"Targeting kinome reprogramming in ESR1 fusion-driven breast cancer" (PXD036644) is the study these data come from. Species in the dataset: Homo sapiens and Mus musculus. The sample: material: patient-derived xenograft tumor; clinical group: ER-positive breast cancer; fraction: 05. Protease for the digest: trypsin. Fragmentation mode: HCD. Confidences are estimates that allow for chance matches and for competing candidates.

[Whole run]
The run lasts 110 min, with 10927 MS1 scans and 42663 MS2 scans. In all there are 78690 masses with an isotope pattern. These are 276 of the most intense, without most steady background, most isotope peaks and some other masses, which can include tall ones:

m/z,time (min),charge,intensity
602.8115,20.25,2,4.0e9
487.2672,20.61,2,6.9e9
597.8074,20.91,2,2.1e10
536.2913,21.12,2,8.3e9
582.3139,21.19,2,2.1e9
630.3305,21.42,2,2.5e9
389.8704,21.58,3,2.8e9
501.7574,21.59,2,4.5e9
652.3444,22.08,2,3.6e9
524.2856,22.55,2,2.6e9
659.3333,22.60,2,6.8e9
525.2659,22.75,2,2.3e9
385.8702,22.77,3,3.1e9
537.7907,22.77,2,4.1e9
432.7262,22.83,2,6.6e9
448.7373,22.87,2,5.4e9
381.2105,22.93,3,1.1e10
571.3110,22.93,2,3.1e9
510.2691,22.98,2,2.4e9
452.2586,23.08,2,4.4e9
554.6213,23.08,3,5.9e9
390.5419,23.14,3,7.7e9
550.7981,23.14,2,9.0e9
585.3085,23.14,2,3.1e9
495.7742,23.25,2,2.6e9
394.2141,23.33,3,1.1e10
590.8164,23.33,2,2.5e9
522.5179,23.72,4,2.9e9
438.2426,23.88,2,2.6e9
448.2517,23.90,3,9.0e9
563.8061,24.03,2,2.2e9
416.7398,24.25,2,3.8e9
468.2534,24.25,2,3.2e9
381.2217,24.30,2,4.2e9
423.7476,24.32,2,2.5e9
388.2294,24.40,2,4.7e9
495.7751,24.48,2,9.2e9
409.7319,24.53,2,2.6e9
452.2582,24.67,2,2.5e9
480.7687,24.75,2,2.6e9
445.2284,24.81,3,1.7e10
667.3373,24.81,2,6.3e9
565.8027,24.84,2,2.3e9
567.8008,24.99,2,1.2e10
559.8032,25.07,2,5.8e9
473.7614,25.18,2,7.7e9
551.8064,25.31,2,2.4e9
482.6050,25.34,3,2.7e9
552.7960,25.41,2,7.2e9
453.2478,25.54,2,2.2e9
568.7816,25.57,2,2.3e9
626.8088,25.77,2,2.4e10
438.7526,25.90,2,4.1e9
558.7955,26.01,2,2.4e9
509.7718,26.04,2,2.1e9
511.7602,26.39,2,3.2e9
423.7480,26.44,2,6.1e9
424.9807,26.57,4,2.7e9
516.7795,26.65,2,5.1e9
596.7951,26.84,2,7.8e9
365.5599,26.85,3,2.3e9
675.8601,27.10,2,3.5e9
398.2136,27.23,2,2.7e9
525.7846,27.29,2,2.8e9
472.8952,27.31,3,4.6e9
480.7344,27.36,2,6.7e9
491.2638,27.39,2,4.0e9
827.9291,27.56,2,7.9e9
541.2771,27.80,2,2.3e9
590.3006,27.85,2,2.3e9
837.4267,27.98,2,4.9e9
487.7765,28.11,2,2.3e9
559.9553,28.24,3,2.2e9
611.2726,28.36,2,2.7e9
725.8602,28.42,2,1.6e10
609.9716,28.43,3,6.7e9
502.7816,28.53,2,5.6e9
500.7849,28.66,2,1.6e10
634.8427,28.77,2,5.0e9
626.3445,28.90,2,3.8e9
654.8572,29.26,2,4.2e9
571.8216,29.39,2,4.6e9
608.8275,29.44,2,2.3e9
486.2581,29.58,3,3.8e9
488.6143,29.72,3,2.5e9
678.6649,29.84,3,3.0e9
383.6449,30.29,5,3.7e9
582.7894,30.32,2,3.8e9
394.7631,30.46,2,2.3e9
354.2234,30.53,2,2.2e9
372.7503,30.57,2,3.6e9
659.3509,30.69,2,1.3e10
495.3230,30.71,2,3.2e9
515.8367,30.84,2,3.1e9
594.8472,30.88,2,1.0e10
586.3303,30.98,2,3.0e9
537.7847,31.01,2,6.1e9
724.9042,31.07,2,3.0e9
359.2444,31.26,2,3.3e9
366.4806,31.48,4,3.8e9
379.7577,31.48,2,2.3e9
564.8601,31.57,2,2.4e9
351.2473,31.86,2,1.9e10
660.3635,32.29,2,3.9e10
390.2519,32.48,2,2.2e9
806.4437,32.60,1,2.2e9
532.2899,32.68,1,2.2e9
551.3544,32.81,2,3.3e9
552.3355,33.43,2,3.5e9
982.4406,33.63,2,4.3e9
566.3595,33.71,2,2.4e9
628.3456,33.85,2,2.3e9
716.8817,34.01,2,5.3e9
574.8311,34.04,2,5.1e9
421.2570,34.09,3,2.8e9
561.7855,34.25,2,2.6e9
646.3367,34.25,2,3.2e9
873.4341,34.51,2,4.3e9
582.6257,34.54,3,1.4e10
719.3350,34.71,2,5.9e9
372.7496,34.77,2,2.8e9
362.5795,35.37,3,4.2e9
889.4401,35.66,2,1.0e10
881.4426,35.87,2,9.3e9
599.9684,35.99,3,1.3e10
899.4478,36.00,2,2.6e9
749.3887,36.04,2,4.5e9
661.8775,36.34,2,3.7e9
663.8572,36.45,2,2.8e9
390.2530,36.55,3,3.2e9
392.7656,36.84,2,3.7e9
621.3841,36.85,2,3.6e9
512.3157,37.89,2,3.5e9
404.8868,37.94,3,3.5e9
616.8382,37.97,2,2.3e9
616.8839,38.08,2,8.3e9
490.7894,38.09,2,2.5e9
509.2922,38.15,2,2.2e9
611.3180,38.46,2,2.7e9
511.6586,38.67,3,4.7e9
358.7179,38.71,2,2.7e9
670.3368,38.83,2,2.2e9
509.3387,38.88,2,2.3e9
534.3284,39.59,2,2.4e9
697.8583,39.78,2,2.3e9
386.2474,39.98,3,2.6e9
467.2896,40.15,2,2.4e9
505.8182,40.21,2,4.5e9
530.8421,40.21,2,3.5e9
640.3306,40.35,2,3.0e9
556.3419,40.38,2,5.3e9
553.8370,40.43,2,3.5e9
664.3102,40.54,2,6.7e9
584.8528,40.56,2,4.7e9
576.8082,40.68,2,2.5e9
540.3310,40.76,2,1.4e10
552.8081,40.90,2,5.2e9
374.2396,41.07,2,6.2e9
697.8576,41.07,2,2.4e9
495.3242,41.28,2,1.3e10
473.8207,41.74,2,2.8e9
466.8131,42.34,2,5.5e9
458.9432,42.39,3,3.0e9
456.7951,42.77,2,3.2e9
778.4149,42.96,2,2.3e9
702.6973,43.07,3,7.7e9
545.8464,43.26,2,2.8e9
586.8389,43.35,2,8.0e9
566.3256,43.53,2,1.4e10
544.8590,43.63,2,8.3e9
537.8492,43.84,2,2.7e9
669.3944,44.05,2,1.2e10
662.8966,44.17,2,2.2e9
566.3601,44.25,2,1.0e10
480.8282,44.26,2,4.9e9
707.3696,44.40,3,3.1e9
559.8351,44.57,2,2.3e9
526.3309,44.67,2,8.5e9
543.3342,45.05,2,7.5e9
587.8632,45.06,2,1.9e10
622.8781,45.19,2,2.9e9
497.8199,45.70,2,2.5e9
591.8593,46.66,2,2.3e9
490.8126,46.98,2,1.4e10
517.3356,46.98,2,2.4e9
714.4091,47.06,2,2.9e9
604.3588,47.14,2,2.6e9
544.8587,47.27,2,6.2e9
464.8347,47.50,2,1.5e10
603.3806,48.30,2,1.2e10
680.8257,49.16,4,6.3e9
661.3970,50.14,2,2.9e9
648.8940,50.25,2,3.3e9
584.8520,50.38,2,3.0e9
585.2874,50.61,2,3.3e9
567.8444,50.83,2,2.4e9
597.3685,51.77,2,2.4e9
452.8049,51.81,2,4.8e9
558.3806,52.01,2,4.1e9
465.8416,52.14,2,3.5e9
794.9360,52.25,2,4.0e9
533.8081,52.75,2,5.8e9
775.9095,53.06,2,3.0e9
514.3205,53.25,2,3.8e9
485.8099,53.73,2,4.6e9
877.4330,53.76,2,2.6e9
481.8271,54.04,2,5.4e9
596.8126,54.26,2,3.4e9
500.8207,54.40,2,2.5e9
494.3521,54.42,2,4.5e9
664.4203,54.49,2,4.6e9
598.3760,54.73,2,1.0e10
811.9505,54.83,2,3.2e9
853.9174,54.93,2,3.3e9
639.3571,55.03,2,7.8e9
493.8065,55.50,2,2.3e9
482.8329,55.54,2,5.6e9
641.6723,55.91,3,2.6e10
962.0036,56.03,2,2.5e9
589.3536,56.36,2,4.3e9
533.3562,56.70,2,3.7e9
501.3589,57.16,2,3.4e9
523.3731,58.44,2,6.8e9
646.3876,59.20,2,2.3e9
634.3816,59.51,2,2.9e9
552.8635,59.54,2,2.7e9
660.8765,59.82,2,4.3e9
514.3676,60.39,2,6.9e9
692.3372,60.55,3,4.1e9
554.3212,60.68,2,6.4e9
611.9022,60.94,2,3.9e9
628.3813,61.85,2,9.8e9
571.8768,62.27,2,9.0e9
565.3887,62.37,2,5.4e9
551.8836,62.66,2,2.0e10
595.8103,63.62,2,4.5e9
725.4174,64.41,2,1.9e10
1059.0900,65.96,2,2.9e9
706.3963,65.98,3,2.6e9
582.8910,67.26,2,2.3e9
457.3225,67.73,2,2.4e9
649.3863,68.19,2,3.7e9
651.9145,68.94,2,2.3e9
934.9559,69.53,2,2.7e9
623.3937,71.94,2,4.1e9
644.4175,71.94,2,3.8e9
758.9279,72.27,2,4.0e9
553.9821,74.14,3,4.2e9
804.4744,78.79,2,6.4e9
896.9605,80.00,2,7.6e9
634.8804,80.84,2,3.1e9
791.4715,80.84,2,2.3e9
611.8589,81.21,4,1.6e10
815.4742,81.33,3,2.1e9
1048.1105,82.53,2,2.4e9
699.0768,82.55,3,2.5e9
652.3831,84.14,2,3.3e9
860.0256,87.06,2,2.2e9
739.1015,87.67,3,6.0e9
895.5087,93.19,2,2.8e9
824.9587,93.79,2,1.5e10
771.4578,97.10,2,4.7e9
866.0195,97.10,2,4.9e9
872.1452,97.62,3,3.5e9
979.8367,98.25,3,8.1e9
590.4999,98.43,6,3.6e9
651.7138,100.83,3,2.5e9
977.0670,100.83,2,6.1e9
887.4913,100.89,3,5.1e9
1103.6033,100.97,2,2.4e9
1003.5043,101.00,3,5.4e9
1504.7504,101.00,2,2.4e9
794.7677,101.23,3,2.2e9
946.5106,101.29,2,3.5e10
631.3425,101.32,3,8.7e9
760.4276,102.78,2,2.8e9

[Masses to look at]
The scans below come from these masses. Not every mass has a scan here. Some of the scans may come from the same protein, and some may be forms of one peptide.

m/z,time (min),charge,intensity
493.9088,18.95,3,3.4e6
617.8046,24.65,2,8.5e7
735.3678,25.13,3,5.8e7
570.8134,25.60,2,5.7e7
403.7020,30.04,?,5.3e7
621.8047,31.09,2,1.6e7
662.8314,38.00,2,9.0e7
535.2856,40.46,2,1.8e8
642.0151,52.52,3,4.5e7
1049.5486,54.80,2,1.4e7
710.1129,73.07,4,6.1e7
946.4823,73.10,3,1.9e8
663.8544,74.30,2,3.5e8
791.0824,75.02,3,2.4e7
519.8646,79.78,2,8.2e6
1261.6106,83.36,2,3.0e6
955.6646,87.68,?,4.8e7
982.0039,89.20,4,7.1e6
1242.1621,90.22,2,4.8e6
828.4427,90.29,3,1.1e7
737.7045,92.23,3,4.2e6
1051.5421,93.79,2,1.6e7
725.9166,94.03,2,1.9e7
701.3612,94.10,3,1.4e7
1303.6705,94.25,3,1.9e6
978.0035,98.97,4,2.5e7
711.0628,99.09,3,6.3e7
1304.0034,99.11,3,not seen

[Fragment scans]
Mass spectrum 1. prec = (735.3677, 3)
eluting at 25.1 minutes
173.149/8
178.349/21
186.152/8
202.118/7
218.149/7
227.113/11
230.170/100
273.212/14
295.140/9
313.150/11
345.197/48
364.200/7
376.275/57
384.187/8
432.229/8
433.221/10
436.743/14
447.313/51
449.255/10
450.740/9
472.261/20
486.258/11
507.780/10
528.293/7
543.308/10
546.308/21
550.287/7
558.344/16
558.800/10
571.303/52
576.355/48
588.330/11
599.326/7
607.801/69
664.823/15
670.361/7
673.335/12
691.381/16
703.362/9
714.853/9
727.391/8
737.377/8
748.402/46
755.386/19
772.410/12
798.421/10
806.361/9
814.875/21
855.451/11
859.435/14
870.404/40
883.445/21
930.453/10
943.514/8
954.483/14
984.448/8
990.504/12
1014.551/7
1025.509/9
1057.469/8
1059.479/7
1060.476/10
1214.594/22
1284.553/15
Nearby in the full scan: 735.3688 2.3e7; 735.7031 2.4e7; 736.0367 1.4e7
Explained peaks: 230.170 [whole tag]; 607.801 [b10++]; 376.275 [y1]; 571.303 [b3-NH3]; 447.313 [y2]; 345.197 [b1]; 576.355 [y3]; 748.402 [y5]; 1214.594 [b10]; 883.445 [b6-NH3]; 814.875 [b14++]; 755.386 [b5-NH3]; 691.381 [y4]; 558.344 [y3-H2O]; 664.823 [b11++]; 954.483 [b7-NH3]; 859.435 [y6-NH3]; 772.410 [b5]; 990.504 [y7]; 313.150 [internal-PSQ]; 588.330 [b3]; 486.258 [b7++]; 930.453 [y16++]; 295.140 [internal-PSQ-H2O]; 806.361 [b14-NH3++]; 450.740 [b6++]; 384.187 [internal-PSQA]; 432.229 [b2]; 550.287 [b9++]
Best candidate: (+229.16)-DSRPSQAAGDNQGDEAK(+229.16)
Probability correct: 99%

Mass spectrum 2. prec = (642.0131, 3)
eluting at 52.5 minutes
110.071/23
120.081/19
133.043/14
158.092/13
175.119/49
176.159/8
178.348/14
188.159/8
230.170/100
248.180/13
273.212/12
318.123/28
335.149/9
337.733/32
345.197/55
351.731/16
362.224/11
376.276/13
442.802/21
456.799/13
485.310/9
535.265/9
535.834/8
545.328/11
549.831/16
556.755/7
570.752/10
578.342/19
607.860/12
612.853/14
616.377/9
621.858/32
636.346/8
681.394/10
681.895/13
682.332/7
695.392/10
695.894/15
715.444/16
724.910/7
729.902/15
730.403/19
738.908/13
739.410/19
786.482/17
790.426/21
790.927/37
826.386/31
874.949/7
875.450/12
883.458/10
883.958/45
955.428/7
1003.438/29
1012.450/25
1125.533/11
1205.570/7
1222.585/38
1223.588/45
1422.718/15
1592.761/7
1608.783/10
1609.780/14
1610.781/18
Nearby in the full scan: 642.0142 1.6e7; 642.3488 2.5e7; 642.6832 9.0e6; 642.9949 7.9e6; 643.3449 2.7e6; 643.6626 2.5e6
Explained peaks: 230.170 [whole tag]; 345.197 [b1]; 175.119 [y1]; 1223.588 [y11 iso1]; 1222.585 [y11]; 790.927 [y12++ iso1]; 621.858 [b8++]; 826.386 [y7]; 318.123 [y2-NH3]; 1012.450 [y9]; 790.426 [y12++]; 120.081 [imm. F]; 578.342 [b7++]; 730.403 [b10-H2O++ iso1]; 739.410 [b10++ iso1]; 549.831 [b6++]; 351.731 [b2++]; 729.902 [b10-H2O++]; 695.894 [b9++ iso1]; 612.853 [b8-H2O++]; 133.043 [imm. C(cam)]; 738.908 [b10++]; 158.092 [y1-NH3]; 456.799 [b4++]; 1125.533 [y10]; 695.392 [b9++]; 535.265 [y4]; 335.149 [y2]; 485.310 [b5++]; 636.346 [precursor-NH3+++]; 955.428 [y8]; 1205.570 [y11-NH3]; 682.332 [y5]
Best candidate: (+229.16)-DK(+229.16)PLGEGSFSIC(+57.02)R
Probability correct: 99%

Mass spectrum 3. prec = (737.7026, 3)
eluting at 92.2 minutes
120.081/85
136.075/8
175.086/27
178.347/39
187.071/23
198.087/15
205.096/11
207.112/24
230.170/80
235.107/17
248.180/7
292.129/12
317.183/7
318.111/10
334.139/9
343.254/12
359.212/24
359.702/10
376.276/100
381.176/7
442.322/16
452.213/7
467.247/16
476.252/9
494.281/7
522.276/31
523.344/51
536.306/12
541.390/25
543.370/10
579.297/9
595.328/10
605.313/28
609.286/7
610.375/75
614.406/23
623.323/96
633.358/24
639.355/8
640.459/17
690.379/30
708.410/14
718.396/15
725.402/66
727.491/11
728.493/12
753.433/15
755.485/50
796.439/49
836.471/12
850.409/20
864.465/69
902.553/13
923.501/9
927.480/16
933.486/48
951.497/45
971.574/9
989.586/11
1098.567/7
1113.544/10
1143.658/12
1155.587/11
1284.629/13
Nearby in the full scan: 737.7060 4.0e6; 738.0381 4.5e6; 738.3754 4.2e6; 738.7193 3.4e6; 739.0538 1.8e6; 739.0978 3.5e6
Explained peaks: 376.276 [y1]; 623.323 [b3]; 120.081 [imm. F]; 230.170 [whole tag]; 610.375 [y3]; 864.465 [b5]; 725.402 [y4]; 523.344 [y2]; 796.439 [y5]; 933.486 [b6-H2O]; 951.497 [b6]; 522.276 [b2]; 605.313 [b3-H2O]; 359.212 [b1]; 207.112 [internal-SF-CO]; 187.071 [internal-GE]; 235.107 [internal-SF]; 927.480 [y6]; 718.396 [b4-H2O]; 1284.629 [b9]; 836.471 [a5]; 292.129 [internal-SFG]; 1155.587 [b8]; 205.096 [internal-FG]; 318.111 [internal-GEM]; 1113.544 [y8]; 595.328 [a3]; 334.139 [internal-FGE]; 923.501 [a6]; 476.252 [internal-LQSF]; 136.075 [imm. Y]; 494.281 [a2]; 1098.567 [b7]
Best candidate: (+229.16)-EYTLQSFGEMADSFK(+229.16)
Probability correct: 99%

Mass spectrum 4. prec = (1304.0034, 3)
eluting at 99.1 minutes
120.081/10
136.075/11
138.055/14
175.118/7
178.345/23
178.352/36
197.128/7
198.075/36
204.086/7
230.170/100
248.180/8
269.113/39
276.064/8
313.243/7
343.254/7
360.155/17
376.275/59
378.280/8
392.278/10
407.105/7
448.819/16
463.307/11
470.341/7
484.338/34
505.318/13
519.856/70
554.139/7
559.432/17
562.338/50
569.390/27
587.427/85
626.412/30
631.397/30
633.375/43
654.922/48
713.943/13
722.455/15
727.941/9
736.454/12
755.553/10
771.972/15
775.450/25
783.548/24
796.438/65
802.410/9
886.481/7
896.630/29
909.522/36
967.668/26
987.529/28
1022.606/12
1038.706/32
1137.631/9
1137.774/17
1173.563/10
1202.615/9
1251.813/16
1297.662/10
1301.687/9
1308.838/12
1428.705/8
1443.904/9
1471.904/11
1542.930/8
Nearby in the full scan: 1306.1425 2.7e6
Explained peaks: 230.170 [whole tag]; 587.427 [b1]; 519.856 [b6++]; 796.438 [y5]; 376.275 [y1]; 562.338 [y3]; 654.922 [b9++]; 633.375 [y4]; 909.522 [y6]; 484.338 [b5++]; 1038.706 [b6]; 626.412 [b8++]; 896.630 [b4]; 569.390 [b7++]; 967.668 [b5]; 783.548 [b3]; 1137.774 [b7]; 559.432 [a1]; 448.819 [b4++]; 1251.813 [b8]; 771.972 [b11++]; 505.318 [y2]; 1308.838 [b9]; 736.454 [b10++]; 1022.606 [y7]; 136.075 [imm. Y]; 1471.904 [b10]; 392.278 [b3++]; 1297.662 [y9]; 120.081 [imm. F]; 755.553 [a3]; 1443.904 [a10]; 727.941 [b10-NH3++]; 1137.631 [y8]; 1428.705 [y10]; 276.064 [internal-C(+57.02)D]; 1542.930 [b11]; 407.105 [internal-MC(+57.02)D]; 554.139 [internal-M(+15.99)MC(+57.02)D]; 197.128 [internal-PV]
Best candidate: (+229.16)-K(+229.16)PVIAAVNGYAFGGGC(+57.02)ELAM(+15.99)MC(+57.02)DIIYAGEK(+229.16) isolated at M+1
Probability correct: 90%
Not ruled out: (+229.16)-K(+229.16)PVIAAVNGYAFGGGC(+57.02)ELAMM(+15.99)C(+57.02)DIIYAGEK(+229.16) isolated at M+1 (confidence 5%)

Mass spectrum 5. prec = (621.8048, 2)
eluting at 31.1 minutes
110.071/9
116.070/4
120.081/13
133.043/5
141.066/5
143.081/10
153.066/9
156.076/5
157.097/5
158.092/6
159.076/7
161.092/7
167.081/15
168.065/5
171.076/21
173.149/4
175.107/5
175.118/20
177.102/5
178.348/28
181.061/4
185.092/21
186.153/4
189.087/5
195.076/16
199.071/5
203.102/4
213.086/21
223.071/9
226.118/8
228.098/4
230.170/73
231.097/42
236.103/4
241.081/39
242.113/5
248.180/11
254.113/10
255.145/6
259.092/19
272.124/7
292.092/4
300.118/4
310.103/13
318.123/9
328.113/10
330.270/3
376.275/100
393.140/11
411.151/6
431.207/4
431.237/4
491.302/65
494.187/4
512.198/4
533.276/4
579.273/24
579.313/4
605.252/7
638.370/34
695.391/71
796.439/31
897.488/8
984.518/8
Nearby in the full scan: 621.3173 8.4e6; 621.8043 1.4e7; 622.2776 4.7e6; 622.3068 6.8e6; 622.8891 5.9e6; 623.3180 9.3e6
Explained peaks: 376.275 [y1]; 230.170 [whole tag]; 695.391 [y4]; 491.302 [y2]; 231.097 [a2]; 241.081 [b2-H2O]; 638.370 [y3]; 796.439 [y5]; 171.076 [internal-ST-H2O]; 185.092 [internal-TT-H2O]; 259.092 [b2]; 120.081 [imm. F]; 328.113 [b3-H2O]; 984.518 [y7]; 897.488 [y6]; 161.092 [internal-ST-CO]; 159.076 [internal-TG]; 141.066 [internal-TG-H2O]; 189.087 [internal-ST]; 175.107 [internal-TT-CO]; 203.102 [internal-TT]
Best candidate: EESTTGFDK(+229.16)
Probability correct: 99%

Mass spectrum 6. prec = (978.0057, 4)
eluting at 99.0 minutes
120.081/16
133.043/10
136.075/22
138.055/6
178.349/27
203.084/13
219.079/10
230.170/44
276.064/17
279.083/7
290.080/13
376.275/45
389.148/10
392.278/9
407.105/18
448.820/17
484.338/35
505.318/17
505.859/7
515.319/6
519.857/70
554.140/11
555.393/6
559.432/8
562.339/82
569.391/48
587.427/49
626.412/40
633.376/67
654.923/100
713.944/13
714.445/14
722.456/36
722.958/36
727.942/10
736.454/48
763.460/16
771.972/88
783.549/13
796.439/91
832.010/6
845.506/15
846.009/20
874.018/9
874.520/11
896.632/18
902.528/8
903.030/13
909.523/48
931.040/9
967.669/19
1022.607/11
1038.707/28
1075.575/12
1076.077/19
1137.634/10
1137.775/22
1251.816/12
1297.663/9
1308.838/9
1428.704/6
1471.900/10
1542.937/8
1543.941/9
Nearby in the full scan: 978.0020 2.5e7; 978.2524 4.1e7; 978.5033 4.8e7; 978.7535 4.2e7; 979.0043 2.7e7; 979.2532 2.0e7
Explained peaks: 654.923 [b9++]; 796.439 [y5]; 771.972 [b11++]; 562.339 [y3]; 519.857 [b6++]; 633.376 [y4]; 587.427 [b1]; 569.391 [b7++]; 736.454 [b10++]; 909.523 [y6]; 376.275 [y1]; 230.170 [whole tag]; 626.412 [b8++]; 484.338 [b5++]; 1038.707 [b6]; 136.075 [imm. Y]; 1137.775 [b7]; 846.009 [b12++ iso1]; 967.669 [b5]; 1076.077 [b17++ iso1]; 896.632 [b4]; 407.105 [internal-MC(+57.02)D]; 276.064 [internal-C(+57.02)D]; 505.318 [y2]; 448.820 [b4++]; 120.081 [imm. F]; 763.460 [b11-NH3++]; 845.506 [b12++]; 783.549 [b3]; 290.080 [internal-C(+57.02)E]; 903.030 [b14++ iso1]; 1075.575 [b17++]; 1251.816 [b8]; 554.140 [internal-M(+15.99)MC(+57.02)D]; 1022.607 [y7]; 874.520 [b13++ iso1]; 133.043 [imm. C(cam)]; 1471.900 [b10]; 219.079 [internal-AM(+15.99)]; 1137.634 [y8]; 389.148 [internal-C(+57.02)DI]; 727.942 [b10-NH3++]; 1308.838 [b9]; 874.018 [b13++]; 1543.941 [b11 iso1]; 392.278 [b3++]; 1297.663 [y9]; 931.040 [b15++]; 1542.937 [b11]; 559.432 [a1]; 902.528 [b14++]; 279.083 [internal-M(+15.99)M]; 1428.704 [y10]
Best candidate: (+229.16)-K(+229.16)PVIAAVNGYAFGGGC(+57.02)ELAM(+15.99)MC(+57.02)DIIYAGEK(+229.16)
Probability correct: 80%
Not ruled out: (+229.16)-K(+229.16)PVIAAVNGYAFGGGC(+57.02)ELAMM(+15.99)C(+57.02)DIIYAGEK(+229.16) (confidence 20%)

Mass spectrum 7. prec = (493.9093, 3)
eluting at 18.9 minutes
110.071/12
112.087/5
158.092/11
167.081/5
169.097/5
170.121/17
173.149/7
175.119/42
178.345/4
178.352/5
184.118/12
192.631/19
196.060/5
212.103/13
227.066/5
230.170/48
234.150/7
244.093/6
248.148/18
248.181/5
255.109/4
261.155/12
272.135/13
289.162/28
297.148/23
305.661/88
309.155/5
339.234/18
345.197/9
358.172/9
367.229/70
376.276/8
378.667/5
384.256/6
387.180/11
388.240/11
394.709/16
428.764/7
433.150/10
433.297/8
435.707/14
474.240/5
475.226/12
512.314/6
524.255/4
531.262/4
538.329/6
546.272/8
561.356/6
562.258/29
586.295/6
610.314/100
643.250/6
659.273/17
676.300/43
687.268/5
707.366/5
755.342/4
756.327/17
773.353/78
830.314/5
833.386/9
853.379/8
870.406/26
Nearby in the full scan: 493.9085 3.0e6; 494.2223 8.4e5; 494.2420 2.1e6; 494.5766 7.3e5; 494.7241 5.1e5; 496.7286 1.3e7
Explained peaks: 610.314 [b3]; 305.661 [b3++]; 773.353 [y7]; 367.229 [b1]; 230.170 [whole tag]; 676.300 [y6]; 175.119 [y1]; 562.258 [y5]; 289.162 [y2]; 870.406 [y8]; 297.148 [b3-NH3++]; 339.234 [a1]; 248.148 [b2++]; 659.273 [y6-NH3]; 756.327 [y7-NH3]; 435.707 [y8++]; 272.135 [y2-NH3]; 212.103 [internal-PN]; 110.071 [imm. H]; 184.118 [b1++]; 475.226 [y4]; 387.180 [y7++]; 158.092 [y1-NH3]; 853.379 [y8-NH3]; 244.093 [internal-QD]; 112.087 [imm. R-NH3]; 707.366 [b4]; 309.155 [internal-PPN]; 378.667 [y7-NH3++]; 755.342 [y7-H2O]
Best candidate: (+229.16)-HQDPPNSGENR
Probability correct: 99%

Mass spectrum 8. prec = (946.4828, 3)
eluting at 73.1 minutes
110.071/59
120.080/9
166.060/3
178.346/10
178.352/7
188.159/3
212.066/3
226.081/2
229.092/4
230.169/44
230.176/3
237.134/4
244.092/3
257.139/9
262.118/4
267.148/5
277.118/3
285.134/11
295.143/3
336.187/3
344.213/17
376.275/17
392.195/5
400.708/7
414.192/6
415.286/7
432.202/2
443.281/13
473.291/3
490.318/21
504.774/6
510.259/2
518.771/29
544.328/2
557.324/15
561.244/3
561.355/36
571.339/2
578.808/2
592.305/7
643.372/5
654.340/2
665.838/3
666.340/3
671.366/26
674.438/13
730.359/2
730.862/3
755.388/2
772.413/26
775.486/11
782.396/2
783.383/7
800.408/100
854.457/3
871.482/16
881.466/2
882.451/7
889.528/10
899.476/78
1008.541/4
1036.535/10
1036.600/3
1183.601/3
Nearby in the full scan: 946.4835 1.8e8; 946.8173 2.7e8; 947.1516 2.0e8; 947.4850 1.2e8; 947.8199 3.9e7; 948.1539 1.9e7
Explained peaks: 800.408 [b5]; 899.476 [b6]; 110.071 [imm. H]; 230.169 [whole tag]; 561.355 [y3]; 518.771 [b7++]; 772.413 [a5]; 671.366 [b4]; 490.318 [y2]; 344.213 [b1]; 376.275 [y1]; 871.482 [a6]; 557.324 [b3]; 674.438 [y4]; 443.281 [b2]; 775.486 [y5]; 285.134 [internal-HF]; 1036.535 [b7]; 889.528 [y6]; 257.139 [internal-HF-CO]; 120.080 [imm. F]; 783.383 [b5-NH3]; 592.305 [b8++]; 415.286 [a2]; 882.451 [b6-NH3]; 267.148 [internal-FF-CO]; 643.372 [a4]; 1008.541 [a7]; 229.092 [internal-NN]; 262.118 [internal-NF]; 237.134 [internal-VH]; 666.340 [b9++ iso1]; 473.291 [y2-NH3]; 295.143 [internal-FF]; 1183.601 [b8]; 665.838 [b9++]; 244.092 [internal-NE]; 561.244 [internal-HFFE]; 1036.600 [y7]; 277.118 [internal-FE]; 730.862 [b10++ iso1]; 654.340 [b4-NH3]; 226.081 [internal-NE-H2O]; 730.359 [b10++]; 510.259 [b7-NH3++]; 881.466 [b6-H2O]; 432.202 [internal-HFF]; 544.328 [y3-NH3]; 782.396 [b5-H2O]
Best candidate: (+229.16)-NVNNEVHFFENNNFNTIANK(+229.16)
Probability correct: 99%

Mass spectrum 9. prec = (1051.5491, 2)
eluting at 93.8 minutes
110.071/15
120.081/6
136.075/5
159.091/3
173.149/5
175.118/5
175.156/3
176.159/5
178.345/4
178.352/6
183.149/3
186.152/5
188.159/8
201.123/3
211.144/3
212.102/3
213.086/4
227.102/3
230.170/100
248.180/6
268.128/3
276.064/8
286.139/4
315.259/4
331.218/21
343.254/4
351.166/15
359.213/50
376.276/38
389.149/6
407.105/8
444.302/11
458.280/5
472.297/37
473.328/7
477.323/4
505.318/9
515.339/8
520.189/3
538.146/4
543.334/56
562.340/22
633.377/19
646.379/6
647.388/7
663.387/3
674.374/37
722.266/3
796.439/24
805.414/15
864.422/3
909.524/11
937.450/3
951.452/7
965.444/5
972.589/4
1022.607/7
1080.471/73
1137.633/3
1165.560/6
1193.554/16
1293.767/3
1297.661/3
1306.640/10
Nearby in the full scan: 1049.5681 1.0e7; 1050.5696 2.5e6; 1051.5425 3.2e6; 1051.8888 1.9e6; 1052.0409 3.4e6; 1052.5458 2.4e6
Explained peaks: 230.170 [whole tag]; 1080.471 [b7]; 543.334 [b3]; 359.213 [b1]; 376.276 [y1]; 472.297 [b2]; 674.374 [b4]; 796.439 [y5]; 562.340 [y3]; 331.218 [a1]; 633.377 [y4]; 1193.554 [b8]; 805.414 [b5]; 444.302 [a2]; 909.524 [y6]; 1306.640 [b9]; 505.318 [y2]; 515.339 [a3]; 407.105 [internal-MC(+57.02)D]; 276.064 [internal-C(+57.02)D]; 1022.607 [y7]; 389.149 [internal-C(+57.02)DI]; 646.379 [a4]; 1165.560 [a8]; 965.444 [b6]; 136.075 [imm. Y]; 538.146 [internal-MMC(+57.02)D]; 937.450 [a6]; 1297.661 [y9]; 520.189 [internal-MC(+57.02)DI]; 1137.633 [y8]
Best candidate: (+229.16)-ELAMMC(+57.02)DIIYAGEK(+229.16)
Probability correct: 90%

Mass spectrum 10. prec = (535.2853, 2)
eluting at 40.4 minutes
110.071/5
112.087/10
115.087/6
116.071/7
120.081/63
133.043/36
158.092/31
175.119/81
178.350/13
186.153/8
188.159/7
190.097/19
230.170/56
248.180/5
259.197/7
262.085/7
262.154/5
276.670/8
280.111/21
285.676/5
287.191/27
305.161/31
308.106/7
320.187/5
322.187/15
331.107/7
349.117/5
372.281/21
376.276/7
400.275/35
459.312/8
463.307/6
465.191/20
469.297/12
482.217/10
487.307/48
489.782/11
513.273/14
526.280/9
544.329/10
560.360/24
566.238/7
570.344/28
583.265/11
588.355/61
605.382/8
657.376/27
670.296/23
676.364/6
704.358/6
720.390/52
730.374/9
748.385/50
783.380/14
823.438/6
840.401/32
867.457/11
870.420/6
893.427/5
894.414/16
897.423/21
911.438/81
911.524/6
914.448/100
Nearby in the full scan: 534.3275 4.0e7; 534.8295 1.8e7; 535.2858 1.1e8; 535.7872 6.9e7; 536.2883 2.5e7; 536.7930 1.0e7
Explained peaks: 175.119 [y1]; 120.081 [imm. F]; 588.355 [b4]; 230.170 [whole tag]; 720.390 [a5]; 748.385 [b5]; 487.307 [b3]; 133.043 [imm. C(cam)]; 400.275 [b2]; 305.161 [y2-NH3]; 158.092 [y1-NH3]; 570.344 [b4-H2O]; 287.191 [b1]; 560.360 [a4]; 670.296 [y5]; 280.111 [internal-C(+57.02)F-CO]; 372.281 [a2]; 465.191 [y3-NH3]; 322.187 [y2]; 783.380 [y6]; 469.297 [b3-H2O]; 583.265 [y4]; 482.217 [y3]; 112.087 [imm. R-NH3]; 730.374 [b5-H2O]; 526.280 [precursor-H2O++]; 459.312 [a3]; 308.106 [internal-C(+57.02)F]; 262.085 [internal-TC(+57.02)]; 566.238 [y4-NH3]; 259.197 [a1]; 331.107 [internal-STC(+57.02)-H2O]; 349.117 [internal-STC(+57.02)]
Best candidate: (+229.16)-GLSTC(+57.02)FR
Probability correct: 99%

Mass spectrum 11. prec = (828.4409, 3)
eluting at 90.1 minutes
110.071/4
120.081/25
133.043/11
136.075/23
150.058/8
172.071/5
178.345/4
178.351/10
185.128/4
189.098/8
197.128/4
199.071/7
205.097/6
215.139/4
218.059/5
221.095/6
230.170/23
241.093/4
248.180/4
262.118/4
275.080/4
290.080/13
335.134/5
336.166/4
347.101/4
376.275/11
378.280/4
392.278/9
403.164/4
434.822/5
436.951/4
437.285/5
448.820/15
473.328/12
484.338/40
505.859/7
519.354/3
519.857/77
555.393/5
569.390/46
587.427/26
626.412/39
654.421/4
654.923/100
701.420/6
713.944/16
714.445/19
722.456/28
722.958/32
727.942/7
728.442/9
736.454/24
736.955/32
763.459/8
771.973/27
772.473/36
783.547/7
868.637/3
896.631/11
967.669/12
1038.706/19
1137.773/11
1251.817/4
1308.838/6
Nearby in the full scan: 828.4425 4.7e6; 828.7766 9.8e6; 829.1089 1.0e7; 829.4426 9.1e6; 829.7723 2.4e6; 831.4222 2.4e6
Explained peaks: 654.923 [b9++]; 519.857 [b6++]; 569.390 [b7++]; 484.338 [b5++]; 626.412 [b8++]; 772.473 [b11++ iso1]; 736.955 [b10++ iso1]; 771.973 [b11++]; 587.427 [b1]; 120.081 [imm. F]; 736.454 [b10++]; 230.170 [whole tag]; 136.075 [imm. Y]; 1038.706 [b6]; 448.820 [b4++]; 290.080 [internal-C(+57.02)E]; 967.669 [b5]; 133.043 [imm. C(cam)]; 896.631 [b4]; 1137.773 [b7]; 392.278 [b3++]; 728.442 [b10-NH3++ iso1]; 150.058 [y1]; 763.459 [b11-NH3++]; 727.942 [b10-NH3++]; 783.547 [b3]; 1308.838 [b9]; 221.095 [y2]; 205.097 [internal-FG]; 172.071 [internal-NG]; 218.059 [internal-GC(+57.02)]; 335.134 [internal-NGY]; 197.128 [internal-PV]; 262.118 [internal-FGG]; 403.164 [internal-C(+57.02)EL]; 185.128 [internal-IA]; 347.101 [internal-GC(+57.02)E]; 275.080 [internal-GGC(+57.02)]; 1251.817 [b8]; 868.637 [a4]
Best candidate: (+229.16)-K(+229.16)PVIAAVNGYAFGGGC(+57.02)ELAM
Probability correct: 99%

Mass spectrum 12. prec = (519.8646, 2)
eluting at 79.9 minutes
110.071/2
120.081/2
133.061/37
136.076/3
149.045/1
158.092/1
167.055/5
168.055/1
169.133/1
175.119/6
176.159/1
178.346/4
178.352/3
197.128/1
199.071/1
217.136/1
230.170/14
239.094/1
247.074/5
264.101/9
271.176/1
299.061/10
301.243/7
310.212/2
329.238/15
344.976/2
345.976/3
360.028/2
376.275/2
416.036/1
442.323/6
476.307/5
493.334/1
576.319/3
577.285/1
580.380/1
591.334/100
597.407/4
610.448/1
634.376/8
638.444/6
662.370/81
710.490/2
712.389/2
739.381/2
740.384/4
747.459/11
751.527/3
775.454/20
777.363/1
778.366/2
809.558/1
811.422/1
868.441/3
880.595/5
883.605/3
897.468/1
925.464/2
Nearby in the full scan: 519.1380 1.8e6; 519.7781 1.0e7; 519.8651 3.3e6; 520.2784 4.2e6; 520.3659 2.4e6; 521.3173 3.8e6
Explained peaks: 329.238 [b1]; 230.170 [whole tag]; 301.243 [a1]; 175.119 [y1]; 442.323 [b2]; 638.444 [b4]; 597.407 [y5]; 751.527 [b5]; 710.490 [y6]; 158.092 [y1-NH3]; 271.176 [y2-NH3]; 580.380 [y5-NH3]; 610.448 [a4]
Best candidate: (+229.16)-VIPVLLR
Probability correct: 85%

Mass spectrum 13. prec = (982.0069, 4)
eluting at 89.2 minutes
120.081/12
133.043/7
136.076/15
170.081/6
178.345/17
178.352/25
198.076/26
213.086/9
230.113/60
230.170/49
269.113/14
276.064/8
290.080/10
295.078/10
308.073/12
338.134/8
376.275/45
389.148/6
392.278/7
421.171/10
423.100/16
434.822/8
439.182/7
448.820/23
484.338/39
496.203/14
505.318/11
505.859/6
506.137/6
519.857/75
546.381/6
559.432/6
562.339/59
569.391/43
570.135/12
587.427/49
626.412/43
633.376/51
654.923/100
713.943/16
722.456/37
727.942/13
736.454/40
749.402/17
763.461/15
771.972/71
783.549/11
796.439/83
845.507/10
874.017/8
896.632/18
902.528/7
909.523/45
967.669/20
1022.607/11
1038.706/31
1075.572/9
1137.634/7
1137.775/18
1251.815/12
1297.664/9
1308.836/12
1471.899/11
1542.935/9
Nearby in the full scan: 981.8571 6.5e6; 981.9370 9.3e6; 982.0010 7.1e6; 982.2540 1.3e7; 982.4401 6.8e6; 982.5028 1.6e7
Relative to scan 11, this peptide measures about 1441.70 Da heavier. Shared peaks include that scan's b7, b7++, b8, b8++, b9, b9++, b10++ and b11++.
Explained peaks: 654.923 [b9++]; 796.439 [y5]; 519.857 [b6++]; 771.972 [b11++]; 562.339 [y3]; 633.376 [y4]; 587.427 [b1]; 230.170 [whole tag]; 909.523 [y6]; 376.275 [y1]; 569.391 [b7++]; 626.412 [b8++]; 736.454 [b10++]; 484.338 [b5++]; 1038.706 [b6]; 448.820 [b4++]; 967.669 [b5]; 896.632 [b4]; 1137.775 [b7]; 423.100 [internal-M(+15.99)C(+57.02)D]; 136.076 [imm. Y]; 763.461 [b11-NH3++]; 727.942 [b10-NH3++]; 120.081 [imm. F]; 570.135 [internal-M(+15.99)M(+15.99)C(+57.02)D]; 1251.815 [b8]; 308.073 [internal-M(+15.99)C(+57.02)]; 1308.836 [b9]; 505.318 [y2]; 783.549 [b3]; 1471.899 [b10]; 1022.607 [y7]; 295.078 [internal-M(+15.99)M(+15.99)]; 845.507 [b12++]; 421.171 [internal-YAGE]; 290.080 [internal-C(+57.02)E]; 1075.572 [b17++]; 1542.935 [b11]; 1297.664 [y9]; 874.017 [b13++]; 276.064 [internal-C(+57.02)D]; 133.043 [imm. C(cam)]; 902.528 [b14++]; 392.278 [b3++]; 1137.634 [y8]; 389.148 [internal-C(+57.02)DI]; 559.432 [a1]
Best candidate: (+229.16)-K(+229.16)PVIAAVNGYAFGGGC(+57.02)ELAM(+15.99)M(+15.99)C(+57.02)DIIYAGEK(+229.16)
Probability correct: 99%

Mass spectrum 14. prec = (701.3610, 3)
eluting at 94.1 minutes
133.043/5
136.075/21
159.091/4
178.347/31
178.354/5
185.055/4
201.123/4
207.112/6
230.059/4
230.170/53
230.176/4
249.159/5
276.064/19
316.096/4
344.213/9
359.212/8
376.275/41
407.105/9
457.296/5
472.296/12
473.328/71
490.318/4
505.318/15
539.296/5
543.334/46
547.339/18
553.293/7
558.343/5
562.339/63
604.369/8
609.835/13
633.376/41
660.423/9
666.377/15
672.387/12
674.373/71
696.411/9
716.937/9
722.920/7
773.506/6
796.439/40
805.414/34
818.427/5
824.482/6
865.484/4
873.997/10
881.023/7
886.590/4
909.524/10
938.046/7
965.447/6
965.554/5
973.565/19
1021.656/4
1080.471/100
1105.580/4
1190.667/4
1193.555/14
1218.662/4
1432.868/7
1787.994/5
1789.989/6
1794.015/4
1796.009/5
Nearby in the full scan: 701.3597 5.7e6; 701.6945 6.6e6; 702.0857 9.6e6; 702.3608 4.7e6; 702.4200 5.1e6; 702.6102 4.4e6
Same neutral mass as scan 9, in a different charge state and at about the same time. Recurring here: that scan's b7, b8, y1, y2, y3, y4, y5 and y6.
Explained peaks: 1080.471 [b7]; 674.373 [b4]; 562.339 [y3]; 230.170 [whole tag]; 543.334 [b3]; 633.376 [y4]; 376.275 [y1]; 796.439 [y5]; 805.414 [b5]; 136.075 [imm. Y]; 276.064 [internal-C(+57.02)D]; 505.318 [y2]; 1193.555 [b8]; 472.296 [b2]; 909.524 [y6]; 407.105 [internal-MC(+57.02)D]; 359.212 [b1]; 965.447 [b6]; 133.043 [imm. C(cam)]
Best candidate: (+229.16)-ELAMMC(+57.02)DIIYAGEK(+229.16)
Probability correct: 99%

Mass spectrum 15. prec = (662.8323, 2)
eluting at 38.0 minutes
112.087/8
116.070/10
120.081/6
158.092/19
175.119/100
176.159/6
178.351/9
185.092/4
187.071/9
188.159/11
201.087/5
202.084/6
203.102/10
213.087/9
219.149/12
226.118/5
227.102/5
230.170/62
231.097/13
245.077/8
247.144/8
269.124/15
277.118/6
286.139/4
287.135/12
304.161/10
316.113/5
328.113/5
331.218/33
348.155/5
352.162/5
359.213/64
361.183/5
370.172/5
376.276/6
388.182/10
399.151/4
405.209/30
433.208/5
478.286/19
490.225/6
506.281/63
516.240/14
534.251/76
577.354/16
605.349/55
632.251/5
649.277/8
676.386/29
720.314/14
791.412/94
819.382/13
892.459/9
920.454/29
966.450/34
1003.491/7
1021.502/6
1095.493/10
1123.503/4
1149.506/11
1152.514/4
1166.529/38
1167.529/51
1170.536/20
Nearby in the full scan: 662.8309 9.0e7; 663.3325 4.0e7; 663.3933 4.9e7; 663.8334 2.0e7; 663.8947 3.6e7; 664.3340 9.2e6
Explained peaks: 175.119 [y1]; 791.412 [b5]; 534.251 [y4]; 359.213 [b1]; 506.281 [b2]; 230.170 [whole tag]; 605.349 [b3]; 966.450 [y8]; 331.218 [a1]; 405.209 [y3]; 920.454 [b6]; 676.386 [b4]; 158.092 [y1-NH3]; 478.286 [a2]; 577.354 [a3]; 720.314 [y6]; 516.240 [y4-H2O]; 231.097 [internal-ET]; 819.382 [y7]; 287.135 [y2-NH3]; 219.149 [internal-FV-CO]; 203.102 [internal-ET-CO]; 304.161 [y2]; 388.182 [y3-NH3]; 892.459 [a6]; 187.071 [internal-AD]; 213.087 [internal-ET-H2O]; 245.077 [internal-DE]; 247.144 [internal-FV]; 112.087 [imm. R-NH3]; 649.277 [y5]; 1003.491 [b7-H2O]; 120.081 [imm. F]; 1021.502 [b7]; 632.251 [y5-NH3]; 316.113 [internal-ADE]; 433.208 [internal-FVAD]; 286.139 [internal-VAD]
Best candidate: (+229.16)-EFVADETER
Probability correct: 99%

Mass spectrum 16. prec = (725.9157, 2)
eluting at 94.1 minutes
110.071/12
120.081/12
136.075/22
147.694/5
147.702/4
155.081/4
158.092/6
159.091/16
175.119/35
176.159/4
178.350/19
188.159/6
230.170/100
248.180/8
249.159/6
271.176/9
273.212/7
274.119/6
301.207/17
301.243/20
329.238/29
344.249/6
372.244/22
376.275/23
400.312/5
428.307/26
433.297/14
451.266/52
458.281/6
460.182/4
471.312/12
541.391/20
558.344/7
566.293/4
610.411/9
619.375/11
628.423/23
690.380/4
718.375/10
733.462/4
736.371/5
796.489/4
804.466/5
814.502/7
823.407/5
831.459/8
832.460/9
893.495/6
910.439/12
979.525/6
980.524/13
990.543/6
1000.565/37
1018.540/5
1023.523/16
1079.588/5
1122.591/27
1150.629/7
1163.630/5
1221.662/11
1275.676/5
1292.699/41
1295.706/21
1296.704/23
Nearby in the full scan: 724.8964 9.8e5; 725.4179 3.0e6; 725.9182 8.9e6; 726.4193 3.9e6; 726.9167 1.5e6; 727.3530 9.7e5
Explained peaks: 230.170 [whole tag]; 451.266 [y3]; 1000.565 [b7]; 175.119 [y1]; 329.238 [b1]; 1122.591 [y9]; 428.307 [b2]; 628.423 [b4]; 136.075 [imm. Y]; 301.243 [a1]; 541.391 [b3]; 1023.523 [y8]; 159.091 [imm. W]; 910.439 [y7]; 610.411 [b4-H2O]; 271.176 [y2-NH3]; 814.502 [b5]; 158.092 [y1-NH3]; 274.119 [internal-SW]; 823.407 [y6]; 1163.630 [b8]; 400.312 [a2]; 460.182 [internal-SWAD]; 566.293 [y4]; 796.489 [b5-H2O]
Best candidate: (+229.16)-VVLSWADYLR
Probability correct: 99%
Another precursor seems to contribute: (+229.16)-AAVSC(+57.02)LWGK(+229.16)/2 at m/z 725.41, with 372.244 [b2]; 376.275 [y1]; 433.297 [y2]; 471.312 [b3]; 558.344 [b4]; 619.375 [y3]; 718.375 [b5]; 831.459 [b6]; 979.525 [y6]

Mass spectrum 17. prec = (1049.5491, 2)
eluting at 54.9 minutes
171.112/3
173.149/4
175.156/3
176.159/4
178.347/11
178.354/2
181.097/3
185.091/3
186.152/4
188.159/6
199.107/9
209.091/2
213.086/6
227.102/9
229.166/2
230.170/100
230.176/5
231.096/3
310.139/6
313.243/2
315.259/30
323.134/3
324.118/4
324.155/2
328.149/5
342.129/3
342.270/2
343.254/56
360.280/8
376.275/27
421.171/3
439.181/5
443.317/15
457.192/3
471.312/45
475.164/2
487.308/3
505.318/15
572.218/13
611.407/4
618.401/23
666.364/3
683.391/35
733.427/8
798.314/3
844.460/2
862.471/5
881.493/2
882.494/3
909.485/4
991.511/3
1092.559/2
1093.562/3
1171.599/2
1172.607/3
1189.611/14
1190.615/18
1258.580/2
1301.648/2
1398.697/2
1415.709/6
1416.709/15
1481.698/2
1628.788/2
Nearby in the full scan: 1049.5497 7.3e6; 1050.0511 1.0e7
Explained peaks: 230.170 [whole tag]; 343.254 [b1]; 471.312 [b2]; 683.391 [b4]; 315.259 [a1]; 376.275 [y1]; 618.401 [y3]; 1190.615 [y8 iso1]; 505.318 [y2]; 443.317 [a2]; 1189.611 [y8]; 572.218 [internal-PTEED]; 227.102 [internal-PE]; 199.107 [internal-PT]; 733.427 [y4]; 213.086 [internal-PD]; 1415.709 [y10]; 310.139 [internal-PDP]; 862.471 [y5]; 439.181 [internal-PDPE]; 328.149 [internal-EPT]; 909.485 [b6]; 324.118 [internal-DPE-H2O]; 181.097 [internal-PT-H2O]; 991.511 [y6]; 666.364 [b4-NH3]; 457.192 [internal-EPTE]; 342.129 [internal-DPE]; 1093.562 [y7 iso1]; 185.091 [internal-PD-CO]; 487.308 [y2-H2O]; 231.096 [internal-TE]; 171.112 [internal-PT-CO]; 209.091 [internal-PE-H2O]; 1092.559 [y7]; 844.460 [y5-H2O]; 324.155 [internal-PEP]; 1171.599 [y8-H2O]; 881.493 [a6]; 475.164 [internal-TEED]
Best candidate: (+229.16)-LQPDPEPTEEDIEK(+229.16)
Probability correct: 99%

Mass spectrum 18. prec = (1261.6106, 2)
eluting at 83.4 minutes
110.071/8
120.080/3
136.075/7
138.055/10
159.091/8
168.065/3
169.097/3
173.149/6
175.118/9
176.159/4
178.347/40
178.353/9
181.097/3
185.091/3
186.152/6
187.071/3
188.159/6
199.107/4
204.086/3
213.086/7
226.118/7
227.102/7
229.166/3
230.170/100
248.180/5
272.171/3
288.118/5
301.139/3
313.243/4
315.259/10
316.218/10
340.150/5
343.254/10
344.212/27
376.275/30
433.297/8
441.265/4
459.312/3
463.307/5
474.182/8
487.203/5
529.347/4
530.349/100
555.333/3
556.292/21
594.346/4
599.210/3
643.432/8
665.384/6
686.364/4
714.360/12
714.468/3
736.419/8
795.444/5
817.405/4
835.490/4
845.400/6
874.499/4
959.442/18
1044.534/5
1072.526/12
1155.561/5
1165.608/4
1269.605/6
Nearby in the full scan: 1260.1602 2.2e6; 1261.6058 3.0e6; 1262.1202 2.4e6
Explained peaks: 230.170 [whole tag]; 530.349 [y3]; 376.275 [y1]; 344.212 [b1]; 556.292 [b3]; 959.442 [b7]; 1072.526 [b8]; 714.360 [b5]; 316.218 [a1]; 643.432 [y4]; 159.091 [imm. W]; 433.297 [y2]; 213.086 [internal-PD]; 1269.605 [b10-CH4SO]; 845.400 [b6]; 1155.561 [b9-CH4SO]; 1044.534 [a8]; 686.364 [a5]; 817.405 [a6]; 441.265 [b2]; 874.499 [y6]; 185.091 [internal-PD-CO]; 714.468 [y5]
Best candidate: (+229.16)-NPDGTMNLM(+15.99)NWEC(+57.02)AIPGK(+229.16)
Probability correct: 99%

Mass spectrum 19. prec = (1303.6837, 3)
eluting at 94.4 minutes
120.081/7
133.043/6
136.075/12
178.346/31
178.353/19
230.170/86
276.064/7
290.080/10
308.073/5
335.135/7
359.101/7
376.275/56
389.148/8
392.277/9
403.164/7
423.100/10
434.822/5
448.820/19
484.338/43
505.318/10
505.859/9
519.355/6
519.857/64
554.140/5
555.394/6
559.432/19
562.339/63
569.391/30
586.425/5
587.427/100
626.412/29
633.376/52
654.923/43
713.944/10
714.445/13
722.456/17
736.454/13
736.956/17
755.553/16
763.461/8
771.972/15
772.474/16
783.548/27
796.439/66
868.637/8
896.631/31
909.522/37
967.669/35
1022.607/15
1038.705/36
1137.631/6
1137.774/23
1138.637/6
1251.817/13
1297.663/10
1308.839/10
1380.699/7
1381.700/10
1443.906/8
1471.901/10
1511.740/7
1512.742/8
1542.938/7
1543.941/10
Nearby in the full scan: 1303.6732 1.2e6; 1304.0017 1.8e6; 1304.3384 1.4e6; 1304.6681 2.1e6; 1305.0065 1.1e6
Explained peaks: 587.427 [b1]; 230.170 [whole tag]; 796.439 [y5]; 519.857 [b6++]; 562.339 [y3]; 376.275 [y1]; 633.376 [y4]; 654.923 [b9++]; 484.338 [b5++]; 909.522 [y6]; 1038.705 [b6]; 967.669 [b5]; 896.631 [b4]; 569.391 [b7++]; 626.412 [b8++]; 783.548 [b3]; 1137.774 [b7]; 448.820 [b4++]; 559.432 [a1]; 736.956 [b10++ iso1]; 772.474 [b11++ iso1]; 755.553 [a3]; 771.972 [b11++]; 1022.607 [y7]; 736.454 [b10++]; 1251.817 [b8]; 136.075 [imm. Y]; 290.080 [internal-C(+57.02)E]; 1308.839 [b9]; 1471.901 [b10]; 505.318 [y2]; 1297.663 [y9]; 1543.941 [b11 iso1]; 392.277 [b3++]; 868.637 [a4]; 1443.906 [a10]; 389.148 [internal-C(+57.02)DI]; 1512.742 [y11-CH4SO iso1]; 763.461 [b11-NH3++]; 403.164 [internal-C(+57.02)EL]; 276.064 [internal-C(+57.02)D]; 1542.938 [b11]; 335.135 [internal-NGY]; 1511.740 [y11-CH4SO]; 120.081 [imm. F]; 1138.637 [y8 iso1]; 133.043 [imm. C(cam)]; 1137.631 [y8]; 554.140 [internal-M(+15.99)MC(+57.02)D]
Best candidate: (+229.16)-K(+229.16)PVIAAVNGYAFGGGC(+57.02)ELAM(+15.99)MC(+57.02)DIIYAGEK(+229.16)
Probability correct: 50%
Not ruled out: (+229.16)-K(+229.16)PVIAAVNGYAFGGGC(+57.02)ELAMM(+15.99)C(+57.02)DIIYAGEK(+229.16) (confidence 40%)

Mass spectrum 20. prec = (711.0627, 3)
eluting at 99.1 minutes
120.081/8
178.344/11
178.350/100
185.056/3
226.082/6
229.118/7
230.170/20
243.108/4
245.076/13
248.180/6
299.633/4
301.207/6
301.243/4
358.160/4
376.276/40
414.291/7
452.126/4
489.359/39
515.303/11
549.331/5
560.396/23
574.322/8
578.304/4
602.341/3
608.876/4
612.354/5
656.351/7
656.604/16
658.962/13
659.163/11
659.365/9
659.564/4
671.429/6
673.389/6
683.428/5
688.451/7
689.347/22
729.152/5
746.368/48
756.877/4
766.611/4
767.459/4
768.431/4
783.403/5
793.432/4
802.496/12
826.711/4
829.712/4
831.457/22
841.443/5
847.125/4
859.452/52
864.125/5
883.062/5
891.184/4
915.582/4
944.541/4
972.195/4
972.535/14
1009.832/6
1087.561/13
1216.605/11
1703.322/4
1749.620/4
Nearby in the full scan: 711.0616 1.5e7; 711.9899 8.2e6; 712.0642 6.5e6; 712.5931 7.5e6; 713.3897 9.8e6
Explained peaks: 859.452 [b6]; 746.368 [b5]; 376.276 [y1]; 489.359 [y2]; 560.396 [y3]; 689.347 [b4]; 831.457 [a6]; 230.170 [whole tag]; 972.535 [b7]; 1087.561 [b8]; 245.076 [internal-DE]; 802.496 [y5]; 1216.605 [b9]; 574.322 [b3]; 414.291 [b2]; 229.118 [internal-ID]; 688.451 [y4]; 671.429 [y4-NH3]; 301.207 [b1]; 841.443 [b6-H2O]; 358.160 [internal-IDE]; 243.108 [internal-NQ]; 915.582 [y6]; 944.541 [a7]
Best candidate: (+229.16)-ALC(+57.02)DGLIDELNQALK(+229.16)
Probability correct: 99%

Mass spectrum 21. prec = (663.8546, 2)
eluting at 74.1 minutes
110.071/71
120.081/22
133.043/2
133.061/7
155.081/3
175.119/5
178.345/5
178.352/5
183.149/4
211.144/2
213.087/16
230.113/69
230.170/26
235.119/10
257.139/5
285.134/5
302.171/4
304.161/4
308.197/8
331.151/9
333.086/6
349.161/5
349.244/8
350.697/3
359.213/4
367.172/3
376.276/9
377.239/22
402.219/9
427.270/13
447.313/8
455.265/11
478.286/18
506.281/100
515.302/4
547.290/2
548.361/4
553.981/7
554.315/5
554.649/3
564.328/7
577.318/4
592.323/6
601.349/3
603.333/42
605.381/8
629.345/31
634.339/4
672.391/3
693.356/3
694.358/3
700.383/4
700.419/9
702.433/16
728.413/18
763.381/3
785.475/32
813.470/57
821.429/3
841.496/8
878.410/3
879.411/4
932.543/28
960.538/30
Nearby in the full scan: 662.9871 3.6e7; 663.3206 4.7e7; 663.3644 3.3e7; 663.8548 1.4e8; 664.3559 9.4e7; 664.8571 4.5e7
Explained peaks: 506.281 [b2]; 110.071 [imm. H]; 230.113 [y2]; 813.470 [b5]; 603.333 [b3]; 785.475 [a5]; 960.538 [b6]; 932.543 [a6]; 230.170 [whole tag]; 377.239 [b1]; 120.081 [imm. F]; 478.286 [a2]; 213.087 [y2-NH3]; 455.265 [internal-PPLF]; 235.119 [internal-HP]; 349.244 [a1]; 308.197 [internal-PPL]; 133.061 [y1]; 592.323 [internal-PPLFH]; 349.161 [y3-H2O]; 257.139 [internal-FH-CO]; 285.134 [internal-FH]; 700.383 [b4]; 183.149 [internal-PL-CO]; 367.172 [y3]; 821.429 [y7]; 672.391 [a4]; 211.144 [internal-PL]
Best candidate: (+229.16)-FEPPLFHPN
Probability correct: 99%

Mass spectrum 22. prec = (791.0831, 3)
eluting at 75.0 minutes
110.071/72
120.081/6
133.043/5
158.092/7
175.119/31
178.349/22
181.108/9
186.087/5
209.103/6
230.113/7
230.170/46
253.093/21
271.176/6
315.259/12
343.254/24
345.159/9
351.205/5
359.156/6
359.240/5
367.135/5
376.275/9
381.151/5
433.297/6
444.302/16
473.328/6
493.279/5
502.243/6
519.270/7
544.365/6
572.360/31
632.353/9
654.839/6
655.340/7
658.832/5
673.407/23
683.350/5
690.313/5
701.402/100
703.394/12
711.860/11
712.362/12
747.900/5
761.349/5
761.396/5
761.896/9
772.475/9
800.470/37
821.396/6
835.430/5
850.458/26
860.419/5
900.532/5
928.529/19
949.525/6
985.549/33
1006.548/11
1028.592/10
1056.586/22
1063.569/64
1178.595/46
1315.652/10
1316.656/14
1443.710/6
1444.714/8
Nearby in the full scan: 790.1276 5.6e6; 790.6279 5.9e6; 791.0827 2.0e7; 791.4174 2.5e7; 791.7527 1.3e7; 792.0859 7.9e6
Explained peaks: 701.402 [b4]; 110.071 [imm. H]; 1063.569 [y10]; 230.170 [whole tag]; 1178.595 [y11]; 800.470 [b5]; 985.549 [b7]; 572.360 [b3]; 175.119 [y1]; 850.458 [y7]; 343.254 [b1]; 673.407 [a4]; 1056.586 [b8]; 253.093 [internal-HD]; 928.529 [b6]; 444.302 [b2]; 1316.656 [y12 iso1]; 315.259 [a1]; 703.394 [y6]; 712.362 [b12++ iso1]; 711.860 [b12++]; 1006.548 [y9]; 1315.652 [y12]; 1028.592 [a8]; 761.896 [b13++ iso1]; 345.159 [internal-ALC(+57.02)]; 181.108 [internal-AH-CO]; 772.475 [a5]; 632.353 [y5]; 1444.714 [y14 iso1]; 519.270 [y4]; 655.340 [b10++ iso1]; 158.092 [y1-NH3]; 230.113 [internal-TQ]; 502.243 [y4-NH3]; 120.081 [imm. F]; 1443.710 [y14]; 209.103 [internal-AH]; 949.525 [y8]; 271.176 [y2-NH3]; 544.365 [a3]; 359.156 [internal-TQE]; 654.839 [b10++]; 186.087 [internal-QG]; 359.240 [y3]; 761.396 [b13++]; 367.135 [internal-HDGG]; 900.532 [a6]; 683.350 [b11++]; 381.151 [internal-GAHD]; 133.043 [imm. C(cam)]
Best candidate: (+229.16)-ITQEVQGAHDGGVFALC(+57.02)ALR
Probability correct: 99%

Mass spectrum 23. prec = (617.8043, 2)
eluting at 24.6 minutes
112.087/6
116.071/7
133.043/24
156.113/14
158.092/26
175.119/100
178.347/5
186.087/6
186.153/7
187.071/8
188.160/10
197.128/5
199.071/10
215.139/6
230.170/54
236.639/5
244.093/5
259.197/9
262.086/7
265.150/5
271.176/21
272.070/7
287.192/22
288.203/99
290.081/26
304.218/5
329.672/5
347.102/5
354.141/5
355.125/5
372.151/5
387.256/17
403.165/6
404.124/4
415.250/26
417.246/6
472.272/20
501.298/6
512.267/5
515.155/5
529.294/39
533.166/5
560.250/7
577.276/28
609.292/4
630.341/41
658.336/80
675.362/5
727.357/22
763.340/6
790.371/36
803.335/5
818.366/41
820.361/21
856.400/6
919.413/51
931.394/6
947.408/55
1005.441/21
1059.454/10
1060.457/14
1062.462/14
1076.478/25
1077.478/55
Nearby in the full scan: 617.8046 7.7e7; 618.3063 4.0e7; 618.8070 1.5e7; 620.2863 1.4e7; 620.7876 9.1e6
Explained peaks: 175.119 [y1]; 288.203 [y2]; 658.336 [b5]; 947.408 [b7]; 230.170 [whole tag]; 919.413 [a7]; 818.366 [b6]; 630.341 [a5]; 529.294 [b4]; 790.371 [a6]; 577.276 [y4]; 158.092 [y1-NH3]; 290.081 [internal-EC(+57.02)]; 415.250 [b2]; 133.043 [imm. C(cam)]; 287.192 [b1]; 271.176 [y2-NH3]; 820.361 [y7]; 472.272 [b3]; 387.256 [a2]; 259.197 [a1]; 187.071 [internal-GE]; 262.086 [internal-EC(+57.02)-CO]; 560.250 [y4-NH3]; 272.070 [internal-EC(+57.02)-H2O]; 763.340 [y6]; 931.394 [y8-NH3]; 501.298 [a4]; 112.087 [imm. R-NH3]; 417.246 [y3]; 186.087 [internal-QG]; 403.165 [internal-C(+57.02)EI]; 372.151 [internal-QGGE]; 347.102 [internal-GEC(+57.02)]; 244.093 [internal-GGE]; 512.267 [b4-NH3]; 803.335 [y7-NH3]; 404.124 [internal-GGEC(+57.02)]; 609.292 [precursor-NH3++]
Best candidate: (+229.16)-GQGGEC(+57.02)EIR
Probability correct: 99%

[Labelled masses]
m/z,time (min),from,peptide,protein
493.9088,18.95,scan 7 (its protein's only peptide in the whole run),(+229.16)-HQDPPNSGENR,KIAA1328 (rests on one peptide)
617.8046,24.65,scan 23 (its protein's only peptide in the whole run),(+229.16)-GQGGEC(+57.02)EIR,KIFC1 (rests on one peptide)
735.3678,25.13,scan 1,(+229.16)-DSRPSQAAGDNQGDEAK(+229.16),THRAP3
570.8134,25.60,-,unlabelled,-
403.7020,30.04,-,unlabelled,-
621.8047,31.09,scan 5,EESTTGFDK(+229.16),THRAP3
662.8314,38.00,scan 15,(+229.16)-EFVADETER,RPS6KA5
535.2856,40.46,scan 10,(+229.16)-GLSTC(+57.02)FR,SARS1
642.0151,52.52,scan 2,(+229.16)-DK(+229.16)PLGEGSFSIC(+57.02)R,RPS6KA5
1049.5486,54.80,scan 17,(+229.16)-LQPDPEPTEEDIEK(+229.16),KDM5C (or a close relative)
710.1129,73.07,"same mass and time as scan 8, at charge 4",(+229.16)-NVNNEVHFFENNNFNTIANK(+229.16),EIF2A
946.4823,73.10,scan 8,(+229.16)-NVNNEVHFFENNNFNTIANK(+229.16),EIF2A
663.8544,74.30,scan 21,(+229.16)-FEPPLFHPN,UBE2I
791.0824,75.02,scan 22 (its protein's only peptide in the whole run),(+229.16)-ITQEVQGAHDGGVFALC(+57.02)ALR,Eml2 (rests on one peptide)
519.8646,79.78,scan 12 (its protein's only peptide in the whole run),(+229.16)-VIPVLLR,Scyl3 (rests on one peptide)
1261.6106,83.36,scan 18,(+229.16)-NPDGTMNLM(+15.99)NWEC(+57.02)AIPGK(+229.16),UBE2I
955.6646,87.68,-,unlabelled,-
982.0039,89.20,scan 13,(+229.16)-K(+229.16)PVIAAVNGYAFGGGC(+57.02)ELAM(+15.99)M(+15.99)C(+57.02)DIIYAGEK(+229.16),ECHS1
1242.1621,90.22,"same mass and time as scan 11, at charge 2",(+229.16)-K(+229.16)PVIAAVNGYAFGGGC(+57.02)ELAM,ECHS1
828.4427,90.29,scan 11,(+229.16)-K(+229.16)PVIAAVNGYAFGGGC(+57.02)ELAM,ECHS1
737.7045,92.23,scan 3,(+229.16)-EYTLQSFGEMADSFK(+229.16),KDM5C (or a close relative)
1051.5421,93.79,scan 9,(+229.16)-ELAMMC(+57.02)DIIYAGEK(+229.16),ECHS1
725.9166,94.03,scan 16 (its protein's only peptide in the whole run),(+229.16)-VVLSWADYLR,SLC35C2 (rests on one peptide)
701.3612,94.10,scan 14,(+229.16)-ELAMMC(+57.02)DIIYAGEK(+229.16),ECHS1
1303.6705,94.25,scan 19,(+229.16)-K(+229.16)PVIAAVNGYAFGGGC(+57.02)ELAM(+15.99)MC(+57.02)DIIYAGEK(+229.16) (site uncertain),ECHS1
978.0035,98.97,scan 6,(+229.16)-K(+229.16)PVIAAVNGYAFGGGC(+57.02)ELAM(+15.99)MC(+57.02)DIIYAGEK(+229.16) (site uncertain),ECHS1
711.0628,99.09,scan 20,(+229.16)-ALC(+57.02)DGLIDELNQALK(+229.16),ECHS1
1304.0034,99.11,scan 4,(+229.16)-K(+229.16)PVIAAVNGYAFGGGC(+57.02)ELAM(+15.99)MC(+57.02)DIIYAGEK(+229.16) isolated at M+1 (site uncertain),ECHS1

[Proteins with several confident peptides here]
- Scans 1 and 5: 2 peptides of Thyroid hormone receptor-associated protein 3 (THRAP3, Q9Y2W1). These scans cover residues 186-202 and 803-811 of its 955 residues.
- Scans 2 and 15: 2 peptides of Ribosomal protein S6 kinase alpha-5 (RPS6KA5, O75582). These scans cover residues 201-209 and 429-441 of its 802 residues.
- Scans 3 and 17: 2 peptides of Lysine-specific demethylase 5C (KDM5C, P41229). These scans cover residues 216-229 and 391-405 of its 1560 residues. Each could also come from a close relative.
- Scans 4, 6, 9, 11, 13, 14, 19 and 20: 4 peptides of Enoyl-CoA hydratase, mitochondrial (ECHS1, P30084). These scans cover residues 60-74 and 128-157 of its 290 residues.
- Scans 18 and 21: 2 peptides of SUMO-conjugating enzyme UBC9 (UBE2I, P63279). These scans cover residues 31-48 and 77-85 of its 158 residues.